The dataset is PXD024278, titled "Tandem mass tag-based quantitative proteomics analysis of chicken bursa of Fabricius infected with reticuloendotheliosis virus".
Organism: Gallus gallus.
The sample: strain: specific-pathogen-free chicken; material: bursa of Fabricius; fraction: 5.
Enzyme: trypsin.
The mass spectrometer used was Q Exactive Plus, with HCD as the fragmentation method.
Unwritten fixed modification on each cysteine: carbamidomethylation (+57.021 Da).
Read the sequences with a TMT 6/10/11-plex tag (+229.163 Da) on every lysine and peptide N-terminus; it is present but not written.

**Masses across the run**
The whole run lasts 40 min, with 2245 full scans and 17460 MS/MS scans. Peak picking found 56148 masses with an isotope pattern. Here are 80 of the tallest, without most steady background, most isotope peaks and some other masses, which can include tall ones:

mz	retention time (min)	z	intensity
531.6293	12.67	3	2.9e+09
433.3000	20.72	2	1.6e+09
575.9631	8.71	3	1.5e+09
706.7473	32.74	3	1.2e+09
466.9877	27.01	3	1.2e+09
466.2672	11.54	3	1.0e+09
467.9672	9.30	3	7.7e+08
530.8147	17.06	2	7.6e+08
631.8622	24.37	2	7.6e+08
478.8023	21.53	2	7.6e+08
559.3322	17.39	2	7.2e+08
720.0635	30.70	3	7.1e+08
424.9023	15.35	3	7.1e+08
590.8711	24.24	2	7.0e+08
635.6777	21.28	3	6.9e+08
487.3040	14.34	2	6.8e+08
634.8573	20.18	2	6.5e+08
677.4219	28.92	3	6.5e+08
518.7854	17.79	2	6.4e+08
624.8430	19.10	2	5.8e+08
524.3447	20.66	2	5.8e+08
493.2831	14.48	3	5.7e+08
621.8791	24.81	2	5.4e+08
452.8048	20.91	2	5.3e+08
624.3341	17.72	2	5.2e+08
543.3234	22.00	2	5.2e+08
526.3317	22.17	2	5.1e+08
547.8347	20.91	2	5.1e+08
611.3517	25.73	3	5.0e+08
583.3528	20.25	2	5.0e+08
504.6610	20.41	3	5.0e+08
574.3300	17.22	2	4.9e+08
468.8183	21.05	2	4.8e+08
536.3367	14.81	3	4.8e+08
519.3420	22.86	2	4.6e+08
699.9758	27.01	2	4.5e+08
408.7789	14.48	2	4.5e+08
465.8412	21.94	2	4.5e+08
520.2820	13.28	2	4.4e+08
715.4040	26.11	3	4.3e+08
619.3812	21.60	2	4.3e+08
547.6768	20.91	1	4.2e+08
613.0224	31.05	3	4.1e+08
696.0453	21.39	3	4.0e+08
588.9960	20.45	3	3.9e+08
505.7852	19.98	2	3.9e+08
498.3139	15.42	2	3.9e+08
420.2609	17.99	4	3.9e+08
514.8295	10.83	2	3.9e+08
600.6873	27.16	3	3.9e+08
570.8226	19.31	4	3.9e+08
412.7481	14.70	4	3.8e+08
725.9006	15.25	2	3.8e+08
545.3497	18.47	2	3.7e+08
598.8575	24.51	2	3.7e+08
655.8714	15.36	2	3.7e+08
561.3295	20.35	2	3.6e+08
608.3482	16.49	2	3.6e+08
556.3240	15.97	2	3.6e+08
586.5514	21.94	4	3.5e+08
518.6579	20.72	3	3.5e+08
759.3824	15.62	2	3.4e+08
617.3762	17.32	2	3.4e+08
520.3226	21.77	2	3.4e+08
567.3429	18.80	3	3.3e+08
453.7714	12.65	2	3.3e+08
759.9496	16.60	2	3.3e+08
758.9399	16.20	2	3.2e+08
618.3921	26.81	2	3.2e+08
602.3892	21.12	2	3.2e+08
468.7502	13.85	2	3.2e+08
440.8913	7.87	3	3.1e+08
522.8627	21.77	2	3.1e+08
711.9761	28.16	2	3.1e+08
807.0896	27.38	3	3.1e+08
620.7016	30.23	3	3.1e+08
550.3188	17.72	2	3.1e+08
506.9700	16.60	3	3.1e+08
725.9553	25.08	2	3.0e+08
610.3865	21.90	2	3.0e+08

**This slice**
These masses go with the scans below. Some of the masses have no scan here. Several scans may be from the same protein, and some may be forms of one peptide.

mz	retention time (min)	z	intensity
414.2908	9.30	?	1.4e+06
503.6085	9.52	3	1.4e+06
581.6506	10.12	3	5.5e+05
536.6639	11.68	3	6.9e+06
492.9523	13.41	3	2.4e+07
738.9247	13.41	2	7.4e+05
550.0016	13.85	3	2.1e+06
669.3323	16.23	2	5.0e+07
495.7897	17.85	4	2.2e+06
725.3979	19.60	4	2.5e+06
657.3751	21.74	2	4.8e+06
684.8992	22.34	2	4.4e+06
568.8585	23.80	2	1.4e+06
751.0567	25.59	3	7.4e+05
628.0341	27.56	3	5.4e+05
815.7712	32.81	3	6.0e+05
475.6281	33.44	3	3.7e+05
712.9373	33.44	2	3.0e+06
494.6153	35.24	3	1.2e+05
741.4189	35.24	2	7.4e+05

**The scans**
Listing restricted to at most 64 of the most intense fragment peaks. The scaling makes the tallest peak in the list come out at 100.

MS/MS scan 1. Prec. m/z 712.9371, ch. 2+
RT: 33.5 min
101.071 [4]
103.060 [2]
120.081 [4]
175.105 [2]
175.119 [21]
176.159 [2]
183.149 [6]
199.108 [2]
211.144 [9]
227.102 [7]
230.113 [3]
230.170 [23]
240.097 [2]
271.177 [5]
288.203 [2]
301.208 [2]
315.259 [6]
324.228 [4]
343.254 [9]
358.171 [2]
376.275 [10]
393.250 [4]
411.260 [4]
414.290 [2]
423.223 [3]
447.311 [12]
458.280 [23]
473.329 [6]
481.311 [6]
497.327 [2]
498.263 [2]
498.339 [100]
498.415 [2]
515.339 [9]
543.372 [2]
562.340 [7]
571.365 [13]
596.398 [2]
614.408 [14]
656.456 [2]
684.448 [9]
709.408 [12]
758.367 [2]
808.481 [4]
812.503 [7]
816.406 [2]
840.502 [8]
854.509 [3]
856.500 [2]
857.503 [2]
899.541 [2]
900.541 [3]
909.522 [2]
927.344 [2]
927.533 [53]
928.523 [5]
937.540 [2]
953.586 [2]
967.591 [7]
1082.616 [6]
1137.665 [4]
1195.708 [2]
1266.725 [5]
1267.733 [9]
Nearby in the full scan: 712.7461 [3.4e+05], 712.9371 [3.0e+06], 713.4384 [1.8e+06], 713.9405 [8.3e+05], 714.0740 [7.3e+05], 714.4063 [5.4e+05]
Plausible peptides: {"LDLLQDPLLR": "confident"}
Protein: Nuclear receptor corepressor 2 (NCOR2, A0A8V1A155)
Explained peaks:
m/z 101.071: Q immonium
m/z 175.119: y1
m/z 183.149: internal PL-CO
m/z 211.144: internal PL
m/z 230.170: cleaved tag
m/z 271.177: y2-NH3
m/z 288.203: y2
m/z 315.259: a1
m/z 324.228: internal PLL
m/z 343.254: b1
m/z 458.280: b2
m/z 481.311: y4-NH3
m/z 498.339: y4
m/z 543.372: a3
m/z 571.365: b3
m/z 656.456: a4
m/z 684.448: b4
m/z 812.503: b5
m/z 854.509: y7
m/z 899.541: a6
m/z 909.522: b6-H2O
m/z 927.533: b6
m/z 967.591: y8
m/z 1082.616: y9
m/z 1137.665: b8

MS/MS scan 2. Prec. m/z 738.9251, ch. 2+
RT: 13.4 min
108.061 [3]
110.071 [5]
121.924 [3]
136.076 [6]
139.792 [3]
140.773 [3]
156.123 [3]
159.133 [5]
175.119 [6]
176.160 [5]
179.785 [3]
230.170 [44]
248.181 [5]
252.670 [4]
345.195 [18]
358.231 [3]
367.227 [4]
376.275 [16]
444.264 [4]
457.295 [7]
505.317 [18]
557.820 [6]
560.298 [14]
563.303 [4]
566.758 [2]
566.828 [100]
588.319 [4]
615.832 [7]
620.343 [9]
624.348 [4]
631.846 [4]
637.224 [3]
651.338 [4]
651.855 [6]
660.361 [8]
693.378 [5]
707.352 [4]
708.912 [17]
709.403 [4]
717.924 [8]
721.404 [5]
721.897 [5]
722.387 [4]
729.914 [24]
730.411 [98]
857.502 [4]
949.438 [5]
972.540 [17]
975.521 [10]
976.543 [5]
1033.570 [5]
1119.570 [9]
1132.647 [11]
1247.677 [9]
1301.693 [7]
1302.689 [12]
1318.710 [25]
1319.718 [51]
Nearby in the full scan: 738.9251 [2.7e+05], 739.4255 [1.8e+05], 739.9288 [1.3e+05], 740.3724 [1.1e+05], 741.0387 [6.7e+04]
Plausible peptides: {"DVSGLRDEK": "confident"}
Protein: GTP-binding protein 4 (GTPBP4, A0A8V0XI23)
Explained peaks:
m/z 230.170: cleaved tag
m/z 345.195: b1
m/z 376.275: y1
m/z 444.264: b2
m/z 505.317: y2
m/z 557.820: y8-H2O++
m/z 566.828: y8++
m/z 588.319: b4
m/z 620.343: y3
m/z 729.914: p-H2O++
m/z 730.411: p-NH3++
m/z 857.502: b6
m/z 972.540: b7
m/z 1033.570: y7
m/z 1132.647: y8

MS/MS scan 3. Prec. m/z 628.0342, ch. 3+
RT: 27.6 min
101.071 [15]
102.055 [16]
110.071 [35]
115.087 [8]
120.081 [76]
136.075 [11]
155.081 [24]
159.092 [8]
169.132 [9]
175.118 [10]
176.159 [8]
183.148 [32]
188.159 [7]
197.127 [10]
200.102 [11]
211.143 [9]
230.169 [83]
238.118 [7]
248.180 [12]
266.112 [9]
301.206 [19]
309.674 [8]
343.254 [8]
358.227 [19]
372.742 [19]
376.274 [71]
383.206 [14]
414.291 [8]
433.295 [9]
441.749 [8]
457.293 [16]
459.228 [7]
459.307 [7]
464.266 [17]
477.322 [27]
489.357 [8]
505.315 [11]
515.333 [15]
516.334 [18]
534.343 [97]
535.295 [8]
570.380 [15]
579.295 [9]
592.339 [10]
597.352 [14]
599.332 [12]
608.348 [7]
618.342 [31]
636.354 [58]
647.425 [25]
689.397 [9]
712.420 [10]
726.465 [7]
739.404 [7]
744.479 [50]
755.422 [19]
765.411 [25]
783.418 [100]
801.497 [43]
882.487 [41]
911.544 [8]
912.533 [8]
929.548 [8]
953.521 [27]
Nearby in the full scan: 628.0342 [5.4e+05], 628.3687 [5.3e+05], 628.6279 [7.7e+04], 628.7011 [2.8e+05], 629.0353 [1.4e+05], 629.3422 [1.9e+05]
Plausible peptides: {"AYATFVAQGPLGTK": "confident"}
Protein: Acyl-coenzyme A thioesterase 11 (ACOT11, A0A8V1A396)
Explained peaks:
m/z 101.071: Q immonium
m/z 120.081: F immonium
m/z 136.075: Y immonium
m/z 155.081: internal GP
m/z 183.148: internal PL-CO
m/z 200.102: internal AQ
m/z 211.143: internal PL
m/z 230.169: cleaved tag
m/z 301.206: b1
m/z 372.742: y5++
m/z 376.274: y1
m/z 459.307: y2-H2O
m/z 464.266: b2
m/z 477.322: y2
m/z 516.334: y3-H2O
m/z 534.343: y3
m/z 618.342: b4-H2O
m/z 636.354: b4
m/z 647.425: y4
m/z 726.465: y5-H2O
m/z 744.479: y5
m/z 755.422: a5
m/z 765.411: b5-H2O
m/z 783.418: b5
m/z 801.497: y6
m/z 882.487: b6
m/z 911.544: y7-H2O
m/z 912.533: y7-NH3
m/z 929.548: y7
m/z 953.521: b7

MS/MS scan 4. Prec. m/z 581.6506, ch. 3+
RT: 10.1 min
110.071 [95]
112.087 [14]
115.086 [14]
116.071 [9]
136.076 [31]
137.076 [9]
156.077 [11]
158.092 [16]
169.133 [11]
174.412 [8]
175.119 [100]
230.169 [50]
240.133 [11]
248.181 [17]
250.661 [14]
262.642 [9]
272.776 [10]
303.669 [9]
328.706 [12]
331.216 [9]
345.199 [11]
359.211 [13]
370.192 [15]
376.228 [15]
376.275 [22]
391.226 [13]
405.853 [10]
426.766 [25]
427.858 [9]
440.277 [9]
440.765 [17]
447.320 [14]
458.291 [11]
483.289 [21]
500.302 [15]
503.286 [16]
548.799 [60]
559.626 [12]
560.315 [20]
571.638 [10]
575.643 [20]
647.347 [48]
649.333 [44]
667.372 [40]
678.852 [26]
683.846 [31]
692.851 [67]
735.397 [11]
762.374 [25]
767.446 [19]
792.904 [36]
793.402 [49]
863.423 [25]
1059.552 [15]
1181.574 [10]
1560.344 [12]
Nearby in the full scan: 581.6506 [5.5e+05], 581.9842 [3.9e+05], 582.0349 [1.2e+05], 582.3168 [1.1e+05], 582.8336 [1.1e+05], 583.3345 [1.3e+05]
Plausible peptides: {"NRPSPVTN(deam)SGGSIAR": "confident"}
Protein: Nuclear receptor corepressor 2 (NCOR2, A0A8V1A155)
Explained peaks:
m/z 112.087: R-NH3 immonium
m/z 158.092: y1-NH3
m/z 175.119: y1
m/z 230.169: cleaved tag
m/z 250.661: b2++
m/z 391.226: b5++
m/z 440.765: b6++
m/z 483.289: b2-NH3
m/z 503.286: y5
m/z 548.799: b8++
m/z 560.315: y6
m/z 575.643: p-H2O+++
m/z 647.347: y7
m/z 649.333: b11++
m/z 667.372: b4-NH3
m/z 683.846: b12-H2O++
m/z 692.851: b12++
m/z 762.374: y8
m/z 863.423: y9
m/z 1059.552: y11

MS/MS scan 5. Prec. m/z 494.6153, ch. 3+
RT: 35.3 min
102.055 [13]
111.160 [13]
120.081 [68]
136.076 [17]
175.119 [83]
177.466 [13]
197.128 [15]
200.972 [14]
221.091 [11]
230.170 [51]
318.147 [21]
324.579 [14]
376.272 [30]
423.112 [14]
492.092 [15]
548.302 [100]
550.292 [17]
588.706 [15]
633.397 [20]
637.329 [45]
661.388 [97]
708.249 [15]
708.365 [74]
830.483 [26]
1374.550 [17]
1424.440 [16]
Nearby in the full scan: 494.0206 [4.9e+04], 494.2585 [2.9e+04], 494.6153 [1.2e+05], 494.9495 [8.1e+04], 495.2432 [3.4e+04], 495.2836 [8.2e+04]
Plausible peptides: {"NFGLIASFLDR": "confident"}
Protein: Nuclear receptor corepressor 2 (NCOR2, A0A8V1A155)
Explained peaks:
m/z 120.081: F immonium
m/z 175.119: y1
m/z 230.170: cleaved tag
m/z 548.302: b3
m/z 550.292: y4
m/z 637.329: y5
m/z 661.388: b4
m/z 708.365: y6

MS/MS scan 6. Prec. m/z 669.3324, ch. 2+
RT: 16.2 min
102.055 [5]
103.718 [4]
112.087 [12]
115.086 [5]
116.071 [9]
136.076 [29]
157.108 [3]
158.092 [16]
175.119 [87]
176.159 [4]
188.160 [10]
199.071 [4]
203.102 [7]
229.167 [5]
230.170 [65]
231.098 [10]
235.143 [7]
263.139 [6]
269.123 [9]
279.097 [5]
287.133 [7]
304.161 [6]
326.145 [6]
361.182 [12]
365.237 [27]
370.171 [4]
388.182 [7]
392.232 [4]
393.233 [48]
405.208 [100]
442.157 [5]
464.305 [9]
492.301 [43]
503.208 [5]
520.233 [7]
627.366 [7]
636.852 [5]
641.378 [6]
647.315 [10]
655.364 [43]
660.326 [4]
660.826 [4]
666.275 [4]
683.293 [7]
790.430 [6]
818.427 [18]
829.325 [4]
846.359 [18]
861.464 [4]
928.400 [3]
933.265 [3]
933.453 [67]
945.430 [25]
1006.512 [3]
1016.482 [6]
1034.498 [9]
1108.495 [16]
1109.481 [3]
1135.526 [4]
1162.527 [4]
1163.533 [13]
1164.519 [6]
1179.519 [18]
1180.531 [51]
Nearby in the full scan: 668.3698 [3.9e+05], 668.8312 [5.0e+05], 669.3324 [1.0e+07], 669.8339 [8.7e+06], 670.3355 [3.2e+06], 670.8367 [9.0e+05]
Plausible peptides: {"YVYYDTER": "confident"}
Protein: Eukaryotic translation initiation factor 3 subunit F (EIF3F, A0A8V0ZBR5)
Explained peaks:
m/z 102.055: E immonium
m/z 112.087: R-NH3 immonium
m/z 136.076: Y immonium
m/z 157.108: y1-H2O
m/z 158.092: y1-NH3
m/z 175.119: y1
m/z 203.102: internal TE-CO
m/z 230.170: cleaved tag
m/z 231.098: internal TE
m/z 235.143: internal VY-CO
m/z 263.139: internal VY
m/z 279.097: internal YD
m/z 287.133: y2-NH3
m/z 304.161: y2
m/z 365.237: a1
m/z 388.182: y3-NH3
m/z 393.233: b1
m/z 405.208: y3
m/z 442.157: internal YYD
m/z 464.305: a2
m/z 492.301: b2
m/z 503.208: y4-NH3
m/z 520.233: y4
m/z 627.366: a3
m/z 655.364: b3
m/z 660.326: p-H2O++
m/z 660.826: p-H2O++ isotope
m/z 666.275: y5-NH3
m/z 683.293: y5
m/z 790.430: a4
m/z 818.427: b4
m/z 846.359: y6
m/z 928.400: y7-NH3
m/z 933.453: b5
m/z 945.430: y7
m/z 1006.512: a6
m/z 1016.482: b6-H2O
m/z 1034.498: b6
m/z 1163.533: b7

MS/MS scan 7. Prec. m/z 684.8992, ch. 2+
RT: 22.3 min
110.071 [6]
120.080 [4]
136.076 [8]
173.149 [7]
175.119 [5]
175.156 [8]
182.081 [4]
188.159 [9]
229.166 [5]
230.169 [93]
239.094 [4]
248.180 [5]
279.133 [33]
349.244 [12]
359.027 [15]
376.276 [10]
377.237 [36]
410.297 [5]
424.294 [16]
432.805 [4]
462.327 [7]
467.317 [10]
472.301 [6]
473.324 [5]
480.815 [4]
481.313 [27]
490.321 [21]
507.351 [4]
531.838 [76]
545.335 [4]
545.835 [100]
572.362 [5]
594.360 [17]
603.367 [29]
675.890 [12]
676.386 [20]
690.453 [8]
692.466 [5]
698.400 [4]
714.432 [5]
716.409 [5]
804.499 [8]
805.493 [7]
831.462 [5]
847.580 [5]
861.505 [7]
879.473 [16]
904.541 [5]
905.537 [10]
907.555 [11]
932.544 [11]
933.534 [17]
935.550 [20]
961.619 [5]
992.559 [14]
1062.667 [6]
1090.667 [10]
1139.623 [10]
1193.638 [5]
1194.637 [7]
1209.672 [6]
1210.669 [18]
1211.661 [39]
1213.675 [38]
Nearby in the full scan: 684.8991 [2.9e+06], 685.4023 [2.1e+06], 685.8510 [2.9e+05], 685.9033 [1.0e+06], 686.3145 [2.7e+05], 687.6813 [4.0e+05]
Plausible peptides: {"FIKNEPY": "probable"}
Protein: Lysosomal protective protein (CTSA, A0A8V0YMN1)
Explained peaks:
m/z 120.080: F immonium
m/z 136.076: Y immonium
m/z 182.081: y1
m/z 230.169: cleaved tag
m/z 279.133: y2
m/z 349.244: a1
m/z 377.237: b1
m/z 462.327: a2
m/z 481.313: b4++
m/z 490.321: b2
m/z 545.835: b5++
m/z 594.360: b6++
m/z 675.890: p-H2O++
m/z 676.386: p-NH3++
m/z 698.400: internal KNEP
m/z 714.432: internal IKNE
m/z 847.580: b3
m/z 879.473: y5
m/z 961.619: b4
m/z 992.559: y6
m/z 1062.667: a5
m/z 1090.667: b5

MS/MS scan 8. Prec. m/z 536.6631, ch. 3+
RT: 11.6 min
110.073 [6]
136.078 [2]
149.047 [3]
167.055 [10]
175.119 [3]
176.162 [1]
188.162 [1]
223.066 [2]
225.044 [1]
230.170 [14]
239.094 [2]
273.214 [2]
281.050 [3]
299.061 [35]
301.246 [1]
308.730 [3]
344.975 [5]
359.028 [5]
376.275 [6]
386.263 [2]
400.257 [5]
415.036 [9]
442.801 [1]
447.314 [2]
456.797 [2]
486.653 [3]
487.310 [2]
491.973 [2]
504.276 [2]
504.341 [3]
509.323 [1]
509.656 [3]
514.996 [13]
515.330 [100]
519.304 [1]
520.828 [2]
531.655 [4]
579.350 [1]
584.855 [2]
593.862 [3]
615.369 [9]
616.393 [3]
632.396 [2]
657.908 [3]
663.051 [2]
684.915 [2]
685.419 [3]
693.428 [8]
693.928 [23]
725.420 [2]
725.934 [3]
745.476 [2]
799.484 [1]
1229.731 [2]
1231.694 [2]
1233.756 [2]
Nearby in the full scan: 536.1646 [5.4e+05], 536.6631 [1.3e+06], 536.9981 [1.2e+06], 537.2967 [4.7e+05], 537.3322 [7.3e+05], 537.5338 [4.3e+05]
Plausible peptides: {"M(ox)KELQQK": "probable"}
Protein: Aconitate hydratase, mitochondrial (ACO2, Q8AYI3)
Explained peaks:
m/z 230.170: cleaved tag
m/z 376.275: y1
m/z 487.310: y2-NH3
m/z 504.341: y2
m/z 515.330: p-CH4SO+++
m/z 615.369: y3-NH3
m/z 616.393: y6++
m/z 632.396: y3
m/z 745.476: y4

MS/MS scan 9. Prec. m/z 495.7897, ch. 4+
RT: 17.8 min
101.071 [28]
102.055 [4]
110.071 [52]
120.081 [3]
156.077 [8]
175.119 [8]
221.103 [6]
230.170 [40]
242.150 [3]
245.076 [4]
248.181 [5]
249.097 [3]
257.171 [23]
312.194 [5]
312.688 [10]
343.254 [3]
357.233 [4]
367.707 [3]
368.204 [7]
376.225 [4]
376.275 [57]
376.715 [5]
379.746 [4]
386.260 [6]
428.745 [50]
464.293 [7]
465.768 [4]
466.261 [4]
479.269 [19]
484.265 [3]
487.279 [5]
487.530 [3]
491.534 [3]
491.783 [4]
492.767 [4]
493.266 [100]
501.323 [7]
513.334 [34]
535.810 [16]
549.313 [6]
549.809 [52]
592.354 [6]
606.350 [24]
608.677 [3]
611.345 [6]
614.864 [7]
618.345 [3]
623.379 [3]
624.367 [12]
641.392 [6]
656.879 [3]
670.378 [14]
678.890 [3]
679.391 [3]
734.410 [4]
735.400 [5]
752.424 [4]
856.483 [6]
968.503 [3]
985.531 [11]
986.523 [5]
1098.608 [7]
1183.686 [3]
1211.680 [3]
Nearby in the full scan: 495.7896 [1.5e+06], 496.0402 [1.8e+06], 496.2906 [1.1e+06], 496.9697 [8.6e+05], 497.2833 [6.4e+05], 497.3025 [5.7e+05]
Plausible peptides: {"RQNLDEILQQHK": "confident"}
Protein: Nuclear receptor corepressor 2 (NCOR2, A0A8V1A155)
Explained peaks:
m/z 101.071: Q immonium
m/z 102.055: E immonium
m/z 110.071: H immonium
m/z 230.170: cleaved tag
m/z 242.150: internal LQ
m/z 245.076: internal DE
m/z 257.171: y2++
m/z 312.688: y3-NH3++
m/z 376.275: y1
m/z 376.715: y4-NH3++
m/z 428.745: b5++
m/z 484.265: b6-H2O++
m/z 491.534: p-NH3++++
m/z 491.783: p-NH3++++ isotope
m/z 493.266: b6++
m/z 513.334: y2
m/z 549.809: b7++
m/z 606.350: b8++
m/z 611.345: b3-NH3
m/z 623.379: y3-H2O
m/z 624.367: y3-NH3
m/z 641.392: y3
m/z 670.378: b9++
m/z 734.410: b10++
m/z 752.424: y4-NH3
m/z 856.483: b5
m/z 968.503: b6-NH3
m/z 985.531: b6
m/z 1098.608: b7

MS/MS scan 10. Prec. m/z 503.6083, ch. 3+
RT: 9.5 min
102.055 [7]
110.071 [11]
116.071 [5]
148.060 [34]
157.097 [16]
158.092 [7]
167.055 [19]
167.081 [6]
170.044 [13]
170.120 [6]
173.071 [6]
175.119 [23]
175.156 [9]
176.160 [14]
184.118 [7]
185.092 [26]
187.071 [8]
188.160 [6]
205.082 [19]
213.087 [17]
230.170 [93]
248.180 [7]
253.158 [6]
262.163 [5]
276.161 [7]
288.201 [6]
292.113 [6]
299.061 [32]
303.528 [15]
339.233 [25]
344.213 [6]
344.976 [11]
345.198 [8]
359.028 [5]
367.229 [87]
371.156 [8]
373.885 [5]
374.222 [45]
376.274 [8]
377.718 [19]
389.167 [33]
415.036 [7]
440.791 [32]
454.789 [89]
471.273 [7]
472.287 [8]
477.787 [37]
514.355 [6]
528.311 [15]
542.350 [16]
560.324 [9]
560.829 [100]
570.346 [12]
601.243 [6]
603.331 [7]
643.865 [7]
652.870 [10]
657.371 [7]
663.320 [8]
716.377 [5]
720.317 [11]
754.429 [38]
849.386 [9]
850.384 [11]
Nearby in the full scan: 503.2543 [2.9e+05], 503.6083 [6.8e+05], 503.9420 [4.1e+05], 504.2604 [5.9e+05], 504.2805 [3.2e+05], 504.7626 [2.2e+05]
Plausible peptides: {"HPSKPDPSGE": "confident"}
Protein: Histone-binding protein RBBP4 (RBBP4, Q9W7I5) (or a close relative)
Explained peaks:
m/z 102.055: E immonium
m/z 110.071: H immonium
m/z 148.060: y1
m/z 184.118: b1++
m/z 187.071: y2-H2O
m/z 205.082: y2
m/z 230.170: cleaved tag
m/z 276.161: b3++
m/z 292.113: y3
m/z 339.233: a1
m/z 367.229: b1
m/z 371.156: y4-H2O
m/z 389.167: y4
m/z 454.789: b4++
m/z 542.350: internal PSK
m/z 560.829: b6++
m/z 570.346: internal KPD
m/z 601.243: y6
m/z 643.865: b8-H2O++
m/z 652.870: b8++
m/z 754.429: internal PSKPD

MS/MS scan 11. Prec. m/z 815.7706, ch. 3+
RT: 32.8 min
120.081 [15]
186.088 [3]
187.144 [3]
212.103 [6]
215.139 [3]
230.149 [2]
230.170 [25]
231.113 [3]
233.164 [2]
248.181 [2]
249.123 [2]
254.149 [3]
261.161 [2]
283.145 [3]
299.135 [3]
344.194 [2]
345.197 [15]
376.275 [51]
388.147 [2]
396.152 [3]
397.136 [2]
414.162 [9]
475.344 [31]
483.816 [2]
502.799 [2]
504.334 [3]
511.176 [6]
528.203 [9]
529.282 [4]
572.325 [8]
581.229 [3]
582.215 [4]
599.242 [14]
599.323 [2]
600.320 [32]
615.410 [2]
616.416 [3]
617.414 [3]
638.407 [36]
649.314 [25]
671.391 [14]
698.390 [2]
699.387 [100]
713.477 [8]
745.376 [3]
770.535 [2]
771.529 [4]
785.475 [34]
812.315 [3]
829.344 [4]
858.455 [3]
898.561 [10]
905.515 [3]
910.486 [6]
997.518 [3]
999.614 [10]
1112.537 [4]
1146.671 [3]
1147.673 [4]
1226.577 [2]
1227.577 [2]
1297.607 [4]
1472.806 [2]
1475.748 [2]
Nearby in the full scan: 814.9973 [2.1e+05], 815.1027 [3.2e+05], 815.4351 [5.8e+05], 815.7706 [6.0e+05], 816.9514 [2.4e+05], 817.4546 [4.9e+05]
Plausible peptides: {"DPSAVPNSDNAFTLFYVK at M+2": "confident"}
Protein: Conserved oligomeric Golgi complex subunit 3 (COG3, F1NXB9)
Explained peaks:
m/z 120.081: F immonium
m/z 186.088: internal NA
m/z 187.144: internal TL-CO
m/z 212.103: internal PN
m/z 215.139: internal TL
m/z 230.170: cleaved tag
m/z 231.113: internal FT-H2O
m/z 233.164: internal LF-CO
m/z 249.123: internal FT
m/z 261.161: internal LF
m/z 299.135: internal PNS
m/z 345.197: b1
m/z 376.275: y1
m/z 388.147: internal SDNA
m/z 414.162: internal PNSD
m/z 475.344: y2
m/z 528.203: internal PNSDN
m/z 529.282: b3
m/z 572.325: a4
m/z 599.242: internal PNSDNA
m/z 600.320: b4
m/z 638.407: y3
m/z 671.391: a5
m/z 699.387: b5
m/z 785.475: y4
m/z 898.561: y5
m/z 910.486: b7
m/z 997.518: b8
m/z 999.614: y6
m/z 1112.537: b9
m/z 1146.671: y7
m/z 1147.673: y7 isotope
m/z 1226.577: b10
m/z 1227.577: b10 isotope
m/z 1297.607: b11

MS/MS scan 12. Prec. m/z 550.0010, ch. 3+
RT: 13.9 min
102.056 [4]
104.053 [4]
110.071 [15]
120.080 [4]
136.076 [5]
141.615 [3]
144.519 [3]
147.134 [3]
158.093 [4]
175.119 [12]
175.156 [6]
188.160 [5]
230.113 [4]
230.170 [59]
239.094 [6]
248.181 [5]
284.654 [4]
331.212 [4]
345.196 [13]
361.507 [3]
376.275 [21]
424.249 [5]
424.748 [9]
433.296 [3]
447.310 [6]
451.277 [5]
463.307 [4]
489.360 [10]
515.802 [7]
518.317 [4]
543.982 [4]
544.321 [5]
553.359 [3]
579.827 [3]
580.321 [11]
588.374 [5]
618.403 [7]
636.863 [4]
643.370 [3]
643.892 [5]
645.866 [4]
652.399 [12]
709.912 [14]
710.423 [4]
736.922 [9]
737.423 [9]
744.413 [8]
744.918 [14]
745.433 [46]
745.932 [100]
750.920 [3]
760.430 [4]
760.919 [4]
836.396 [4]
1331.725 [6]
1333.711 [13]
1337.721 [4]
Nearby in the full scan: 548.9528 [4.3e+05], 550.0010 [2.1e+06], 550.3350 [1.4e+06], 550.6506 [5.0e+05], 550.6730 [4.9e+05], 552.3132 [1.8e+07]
Plausible peptides: {"DQAKEELK": "probable"}
Protein: Structural maintenance of chromosomes protein 5 (SMC5, Q5ZJY5)
Explained peaks:
m/z 102.056: E immonium
m/z 230.170: cleaved tag
m/z 345.196: b1
m/z 376.275: y1
m/z 451.277: b4++
m/z 489.360: y2
m/z 515.802: b5++
m/z 544.321: p-NH3+++
m/z 580.321: b6++
m/z 588.374: y6++
m/z 618.403: y3
m/z 636.863: b7++
m/z 643.892: y7-NH3++
m/z 652.399: y7++

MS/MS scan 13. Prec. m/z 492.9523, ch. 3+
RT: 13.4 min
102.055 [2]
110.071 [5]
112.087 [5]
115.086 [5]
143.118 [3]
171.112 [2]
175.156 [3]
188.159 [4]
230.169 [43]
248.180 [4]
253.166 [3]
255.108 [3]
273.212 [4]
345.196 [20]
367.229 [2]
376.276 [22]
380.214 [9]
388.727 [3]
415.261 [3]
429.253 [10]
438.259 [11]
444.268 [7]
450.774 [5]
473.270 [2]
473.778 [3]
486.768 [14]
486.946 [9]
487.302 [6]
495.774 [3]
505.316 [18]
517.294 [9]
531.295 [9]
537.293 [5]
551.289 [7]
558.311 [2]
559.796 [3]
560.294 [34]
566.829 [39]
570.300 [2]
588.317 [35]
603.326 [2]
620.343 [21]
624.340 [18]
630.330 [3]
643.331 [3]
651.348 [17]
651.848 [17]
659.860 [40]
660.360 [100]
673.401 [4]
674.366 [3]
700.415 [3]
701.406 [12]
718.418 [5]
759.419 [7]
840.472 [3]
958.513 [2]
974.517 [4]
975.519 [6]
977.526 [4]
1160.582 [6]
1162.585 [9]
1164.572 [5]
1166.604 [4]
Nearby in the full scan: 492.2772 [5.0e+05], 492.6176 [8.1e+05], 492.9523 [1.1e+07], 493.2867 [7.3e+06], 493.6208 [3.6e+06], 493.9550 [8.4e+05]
Same neutral mass as scan 2, in a different charge state and at about the same time. Shared peaks include scan 2's b1, b2, b4, y1, y2, y3 and y8++.
Plausible peptides: {"DVSGLRDEK": "confident"}
Protein: GTP-binding protein 4 (GTPBP4, A0A8V0XI23)
Explained peaks:
m/z 102.055: E immonium
m/z 112.087: R-NH3 immonium
m/z 143.118: internal GL-CO
m/z 171.112: internal GL
m/z 230.169: cleaved tag
m/z 253.166: y2++
m/z 345.196: b1
m/z 376.276: y1
m/z 380.214: y4-NH3++
m/z 388.727: y4++
m/z 429.253: b6++
m/z 444.268: b2
m/z 473.778: y6++
m/z 486.768: b7++
m/z 486.946: p-H2O+++
m/z 487.302: y2-H2O
m/z 505.316: y2
m/z 517.294: y7++
m/z 531.295: b3
m/z 551.289: b8++
m/z 558.311: y8-NH3++
m/z 566.829: y8++
m/z 570.300: b4-H2O
m/z 588.317: b4
m/z 620.343: y3
m/z 701.406: b5
m/z 759.419: y4-NH3
m/z 840.472: b6-NH3

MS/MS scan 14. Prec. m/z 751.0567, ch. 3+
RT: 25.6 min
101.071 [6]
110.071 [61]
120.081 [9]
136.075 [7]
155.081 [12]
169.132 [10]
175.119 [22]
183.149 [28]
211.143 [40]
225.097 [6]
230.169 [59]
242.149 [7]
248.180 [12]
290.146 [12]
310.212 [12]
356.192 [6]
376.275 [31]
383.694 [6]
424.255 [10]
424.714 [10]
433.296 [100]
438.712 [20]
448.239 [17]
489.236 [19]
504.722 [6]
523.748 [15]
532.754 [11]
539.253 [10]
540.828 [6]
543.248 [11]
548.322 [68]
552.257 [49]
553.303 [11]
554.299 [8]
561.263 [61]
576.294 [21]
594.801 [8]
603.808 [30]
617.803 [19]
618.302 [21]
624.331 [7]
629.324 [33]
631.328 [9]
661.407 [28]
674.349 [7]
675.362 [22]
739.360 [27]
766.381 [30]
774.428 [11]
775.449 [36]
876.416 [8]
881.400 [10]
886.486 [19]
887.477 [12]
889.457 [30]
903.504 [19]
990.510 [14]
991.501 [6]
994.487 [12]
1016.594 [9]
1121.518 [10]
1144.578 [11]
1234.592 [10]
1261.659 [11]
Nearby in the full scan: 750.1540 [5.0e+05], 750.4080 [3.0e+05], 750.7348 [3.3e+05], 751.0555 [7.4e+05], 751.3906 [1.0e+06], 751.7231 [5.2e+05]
Plausible peptides: {"W(diox)QVVDTPGILDHPLEDR": "probable"}
Protein: GTP-binding protein 4 (GTPBP4, A0A8V0XI23)
Explained peaks:
m/z 101.071: Q immonium
m/z 110.071: H immonium
m/z 175.119: y1
m/z 230.169: cleaved tag
m/z 290.146: y2
m/z 383.694: y6++
m/z 448.239: b1
m/z 489.236: y8-NH3++
m/z 554.299: y9++
m/z 576.294: b2
m/z 629.324: y5
m/z 631.328: y11++
m/z 675.362: b3
m/z 739.360: y13++
m/z 766.381: y6
m/z 774.428: b4
m/z 881.400: y7
m/z 889.457: b5
m/z 990.510: b6
m/z 994.487: y8
m/z 1144.578: b8
m/z 1261.659: y11

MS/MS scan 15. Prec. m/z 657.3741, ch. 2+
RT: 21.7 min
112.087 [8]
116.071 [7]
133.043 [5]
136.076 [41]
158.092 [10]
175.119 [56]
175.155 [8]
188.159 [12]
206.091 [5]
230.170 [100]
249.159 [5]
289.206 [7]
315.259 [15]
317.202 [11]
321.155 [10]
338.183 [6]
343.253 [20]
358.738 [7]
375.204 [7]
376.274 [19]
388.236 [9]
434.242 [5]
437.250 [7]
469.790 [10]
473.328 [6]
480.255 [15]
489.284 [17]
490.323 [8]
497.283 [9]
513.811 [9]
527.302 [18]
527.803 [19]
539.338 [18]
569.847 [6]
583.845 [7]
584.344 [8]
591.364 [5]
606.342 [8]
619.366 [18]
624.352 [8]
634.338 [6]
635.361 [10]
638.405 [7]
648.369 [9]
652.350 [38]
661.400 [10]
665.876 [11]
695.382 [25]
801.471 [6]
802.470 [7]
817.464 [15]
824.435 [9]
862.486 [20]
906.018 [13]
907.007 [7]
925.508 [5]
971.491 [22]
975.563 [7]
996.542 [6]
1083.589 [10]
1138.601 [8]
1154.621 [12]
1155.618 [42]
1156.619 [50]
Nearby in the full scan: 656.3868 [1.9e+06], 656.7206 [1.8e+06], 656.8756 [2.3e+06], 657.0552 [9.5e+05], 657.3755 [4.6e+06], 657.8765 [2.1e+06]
Plausible peptides: {"SATYPILYR at M+1": "probable"}
Protein: Nuclear receptor corepressor 2 (NCOR2, A0A8V1A155)
Explained peaks:
m/z 112.087: R-NH3 immonium
m/z 136.076: Y immonium
m/z 158.092: y1-NH3
m/z 175.119: y1
m/z 230.170: cleaved tag
m/z 289.206: a1
m/z 317.202: b1
m/z 321.155: y2-NH3
m/z 338.183: y2
m/z 388.236: b2
m/z 434.242: y3-NH3
m/z 489.284: b3
m/z 624.352: a4
m/z 634.338: b4-H2O
m/z 648.369: p-NH3++
m/z 652.350: b4
m/z 661.400: y5
m/z 862.486: b6
m/z 925.508: y7
m/z 975.563: b7
m/z 996.542: y8

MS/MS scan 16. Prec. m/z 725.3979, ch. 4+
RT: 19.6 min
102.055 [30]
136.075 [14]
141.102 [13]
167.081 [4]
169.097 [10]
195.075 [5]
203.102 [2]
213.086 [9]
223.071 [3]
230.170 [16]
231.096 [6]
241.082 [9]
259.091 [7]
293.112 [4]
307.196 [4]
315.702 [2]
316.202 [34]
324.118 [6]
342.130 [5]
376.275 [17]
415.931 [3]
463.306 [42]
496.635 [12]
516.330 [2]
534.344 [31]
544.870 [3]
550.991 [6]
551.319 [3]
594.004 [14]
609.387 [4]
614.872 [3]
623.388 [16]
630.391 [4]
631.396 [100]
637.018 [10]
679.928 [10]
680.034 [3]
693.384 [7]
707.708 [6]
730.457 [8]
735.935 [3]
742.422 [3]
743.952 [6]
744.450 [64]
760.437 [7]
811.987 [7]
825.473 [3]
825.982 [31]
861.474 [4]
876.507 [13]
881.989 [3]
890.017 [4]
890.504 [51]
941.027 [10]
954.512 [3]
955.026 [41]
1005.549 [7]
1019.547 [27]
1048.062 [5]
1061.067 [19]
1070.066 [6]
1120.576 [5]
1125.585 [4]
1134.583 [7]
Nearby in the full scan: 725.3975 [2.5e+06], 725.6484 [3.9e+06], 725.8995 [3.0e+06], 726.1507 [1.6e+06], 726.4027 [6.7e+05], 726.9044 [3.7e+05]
Plausible peptides: {"KRPYIEIEYEEETEPASK": "confident"}
Protein: Protein MAK16 homolog (MAK16, A0A8V0Z2I9)
Explained peaks:
m/z 102.055: E immonium
m/z 136.075: Y immonium
m/z 141.102: internal PA-CO
m/z 169.097: internal PA
m/z 203.102: internal ET-CO
m/z 213.086: internal ET-H2O
m/z 230.170: cleaved tag
m/z 231.096: internal ET
m/z 241.082: internal EE-H2O
m/z 259.091: internal EE
m/z 293.112: internal EY
m/z 307.196: y4-H2O++
m/z 316.202: y4++
m/z 376.275: y1
m/z 415.931: b6+++
m/z 463.306: y2
m/z 496.635: b8+++
m/z 516.330: y3-H2O
m/z 534.344: y3
m/z 550.991: b9+++
m/z 594.004: b10+++
m/z 614.872: b6-NH3++
m/z 623.388: b6++
m/z 631.396: y4
m/z 637.018: b11+++
m/z 679.928: b7++
m/z 680.034: b12+++
m/z 735.935: b8-NH3++
m/z 742.422: y5-H2O
m/z 744.450: b8++
m/z 760.437: y5
m/z 825.982: b9++
m/z 881.989: b10-NH3++
m/z 890.504: b10++
m/z 955.026: b11++
m/z 1019.547: b12++
m/z 1061.067: b13-H2O++
m/z 1070.066: b13++
m/z 1125.585: b14-H2O++
m/z 1134.583: b14++

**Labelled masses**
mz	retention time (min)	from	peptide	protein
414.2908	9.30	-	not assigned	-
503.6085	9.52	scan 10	HPSKPDPSGE	RBBP4 (or a close relative)
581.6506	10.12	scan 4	NRPSPVTN(deam)SGGSIAR	NCOR2
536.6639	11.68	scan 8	M(ox)KELQQK	ACO2
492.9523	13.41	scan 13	DVSGLRDEK	GTPBP4
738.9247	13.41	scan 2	DVSGLRDEK	GTPBP4
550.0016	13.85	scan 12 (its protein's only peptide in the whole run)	DQAKEELK	SMC5 (rests on one peptide)
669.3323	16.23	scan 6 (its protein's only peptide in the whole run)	YVYYDTER	EIF3F (rests on one peptide)
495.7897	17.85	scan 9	RQNLDEILQQHK	NCOR2
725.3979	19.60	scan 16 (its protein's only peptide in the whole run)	KRPYIEIEYEEETEPASK	MAK16 (rests on one peptide)
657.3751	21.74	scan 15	SATYPILYR at M+1	NCOR2
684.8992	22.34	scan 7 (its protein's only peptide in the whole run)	FIKNEPY	CTSA (rests on one peptide)
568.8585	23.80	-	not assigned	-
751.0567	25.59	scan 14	W(diox)QVVDTPGILDHPLEDR	GTPBP4
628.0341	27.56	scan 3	AYATFVAQGPLGTK	ACOT11
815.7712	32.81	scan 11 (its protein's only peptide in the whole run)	DPSAVPNSDNAFTLFYVK at M+2	COG3 (rests on one peptide)
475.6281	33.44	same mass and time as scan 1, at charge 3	LDLLQDPLLR	NCOR2
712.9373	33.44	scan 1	LDLLQDPLLR	NCOR2
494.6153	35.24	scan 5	NFGLIASFLDR	NCOR2
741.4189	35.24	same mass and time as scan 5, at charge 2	NFGLIASFLDR	NCOR2

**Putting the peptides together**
- Scans 1, 4, 5, 9 and 15: 5 peptides of Nuclear receptor corepressor 2 (NCOR2, A0A8V1A155). These scans cover residues 111-120, 457-467, 655-666, 1500-1514 and 2214-2222 of its 2490 residues.
- Scans 2, 13 and 14: 2 peptides of GTP-binding protein 4 (GTPBP4, A0A8V0XI23). These scans cover residues 217-233 and 573-581 of its 723 residues.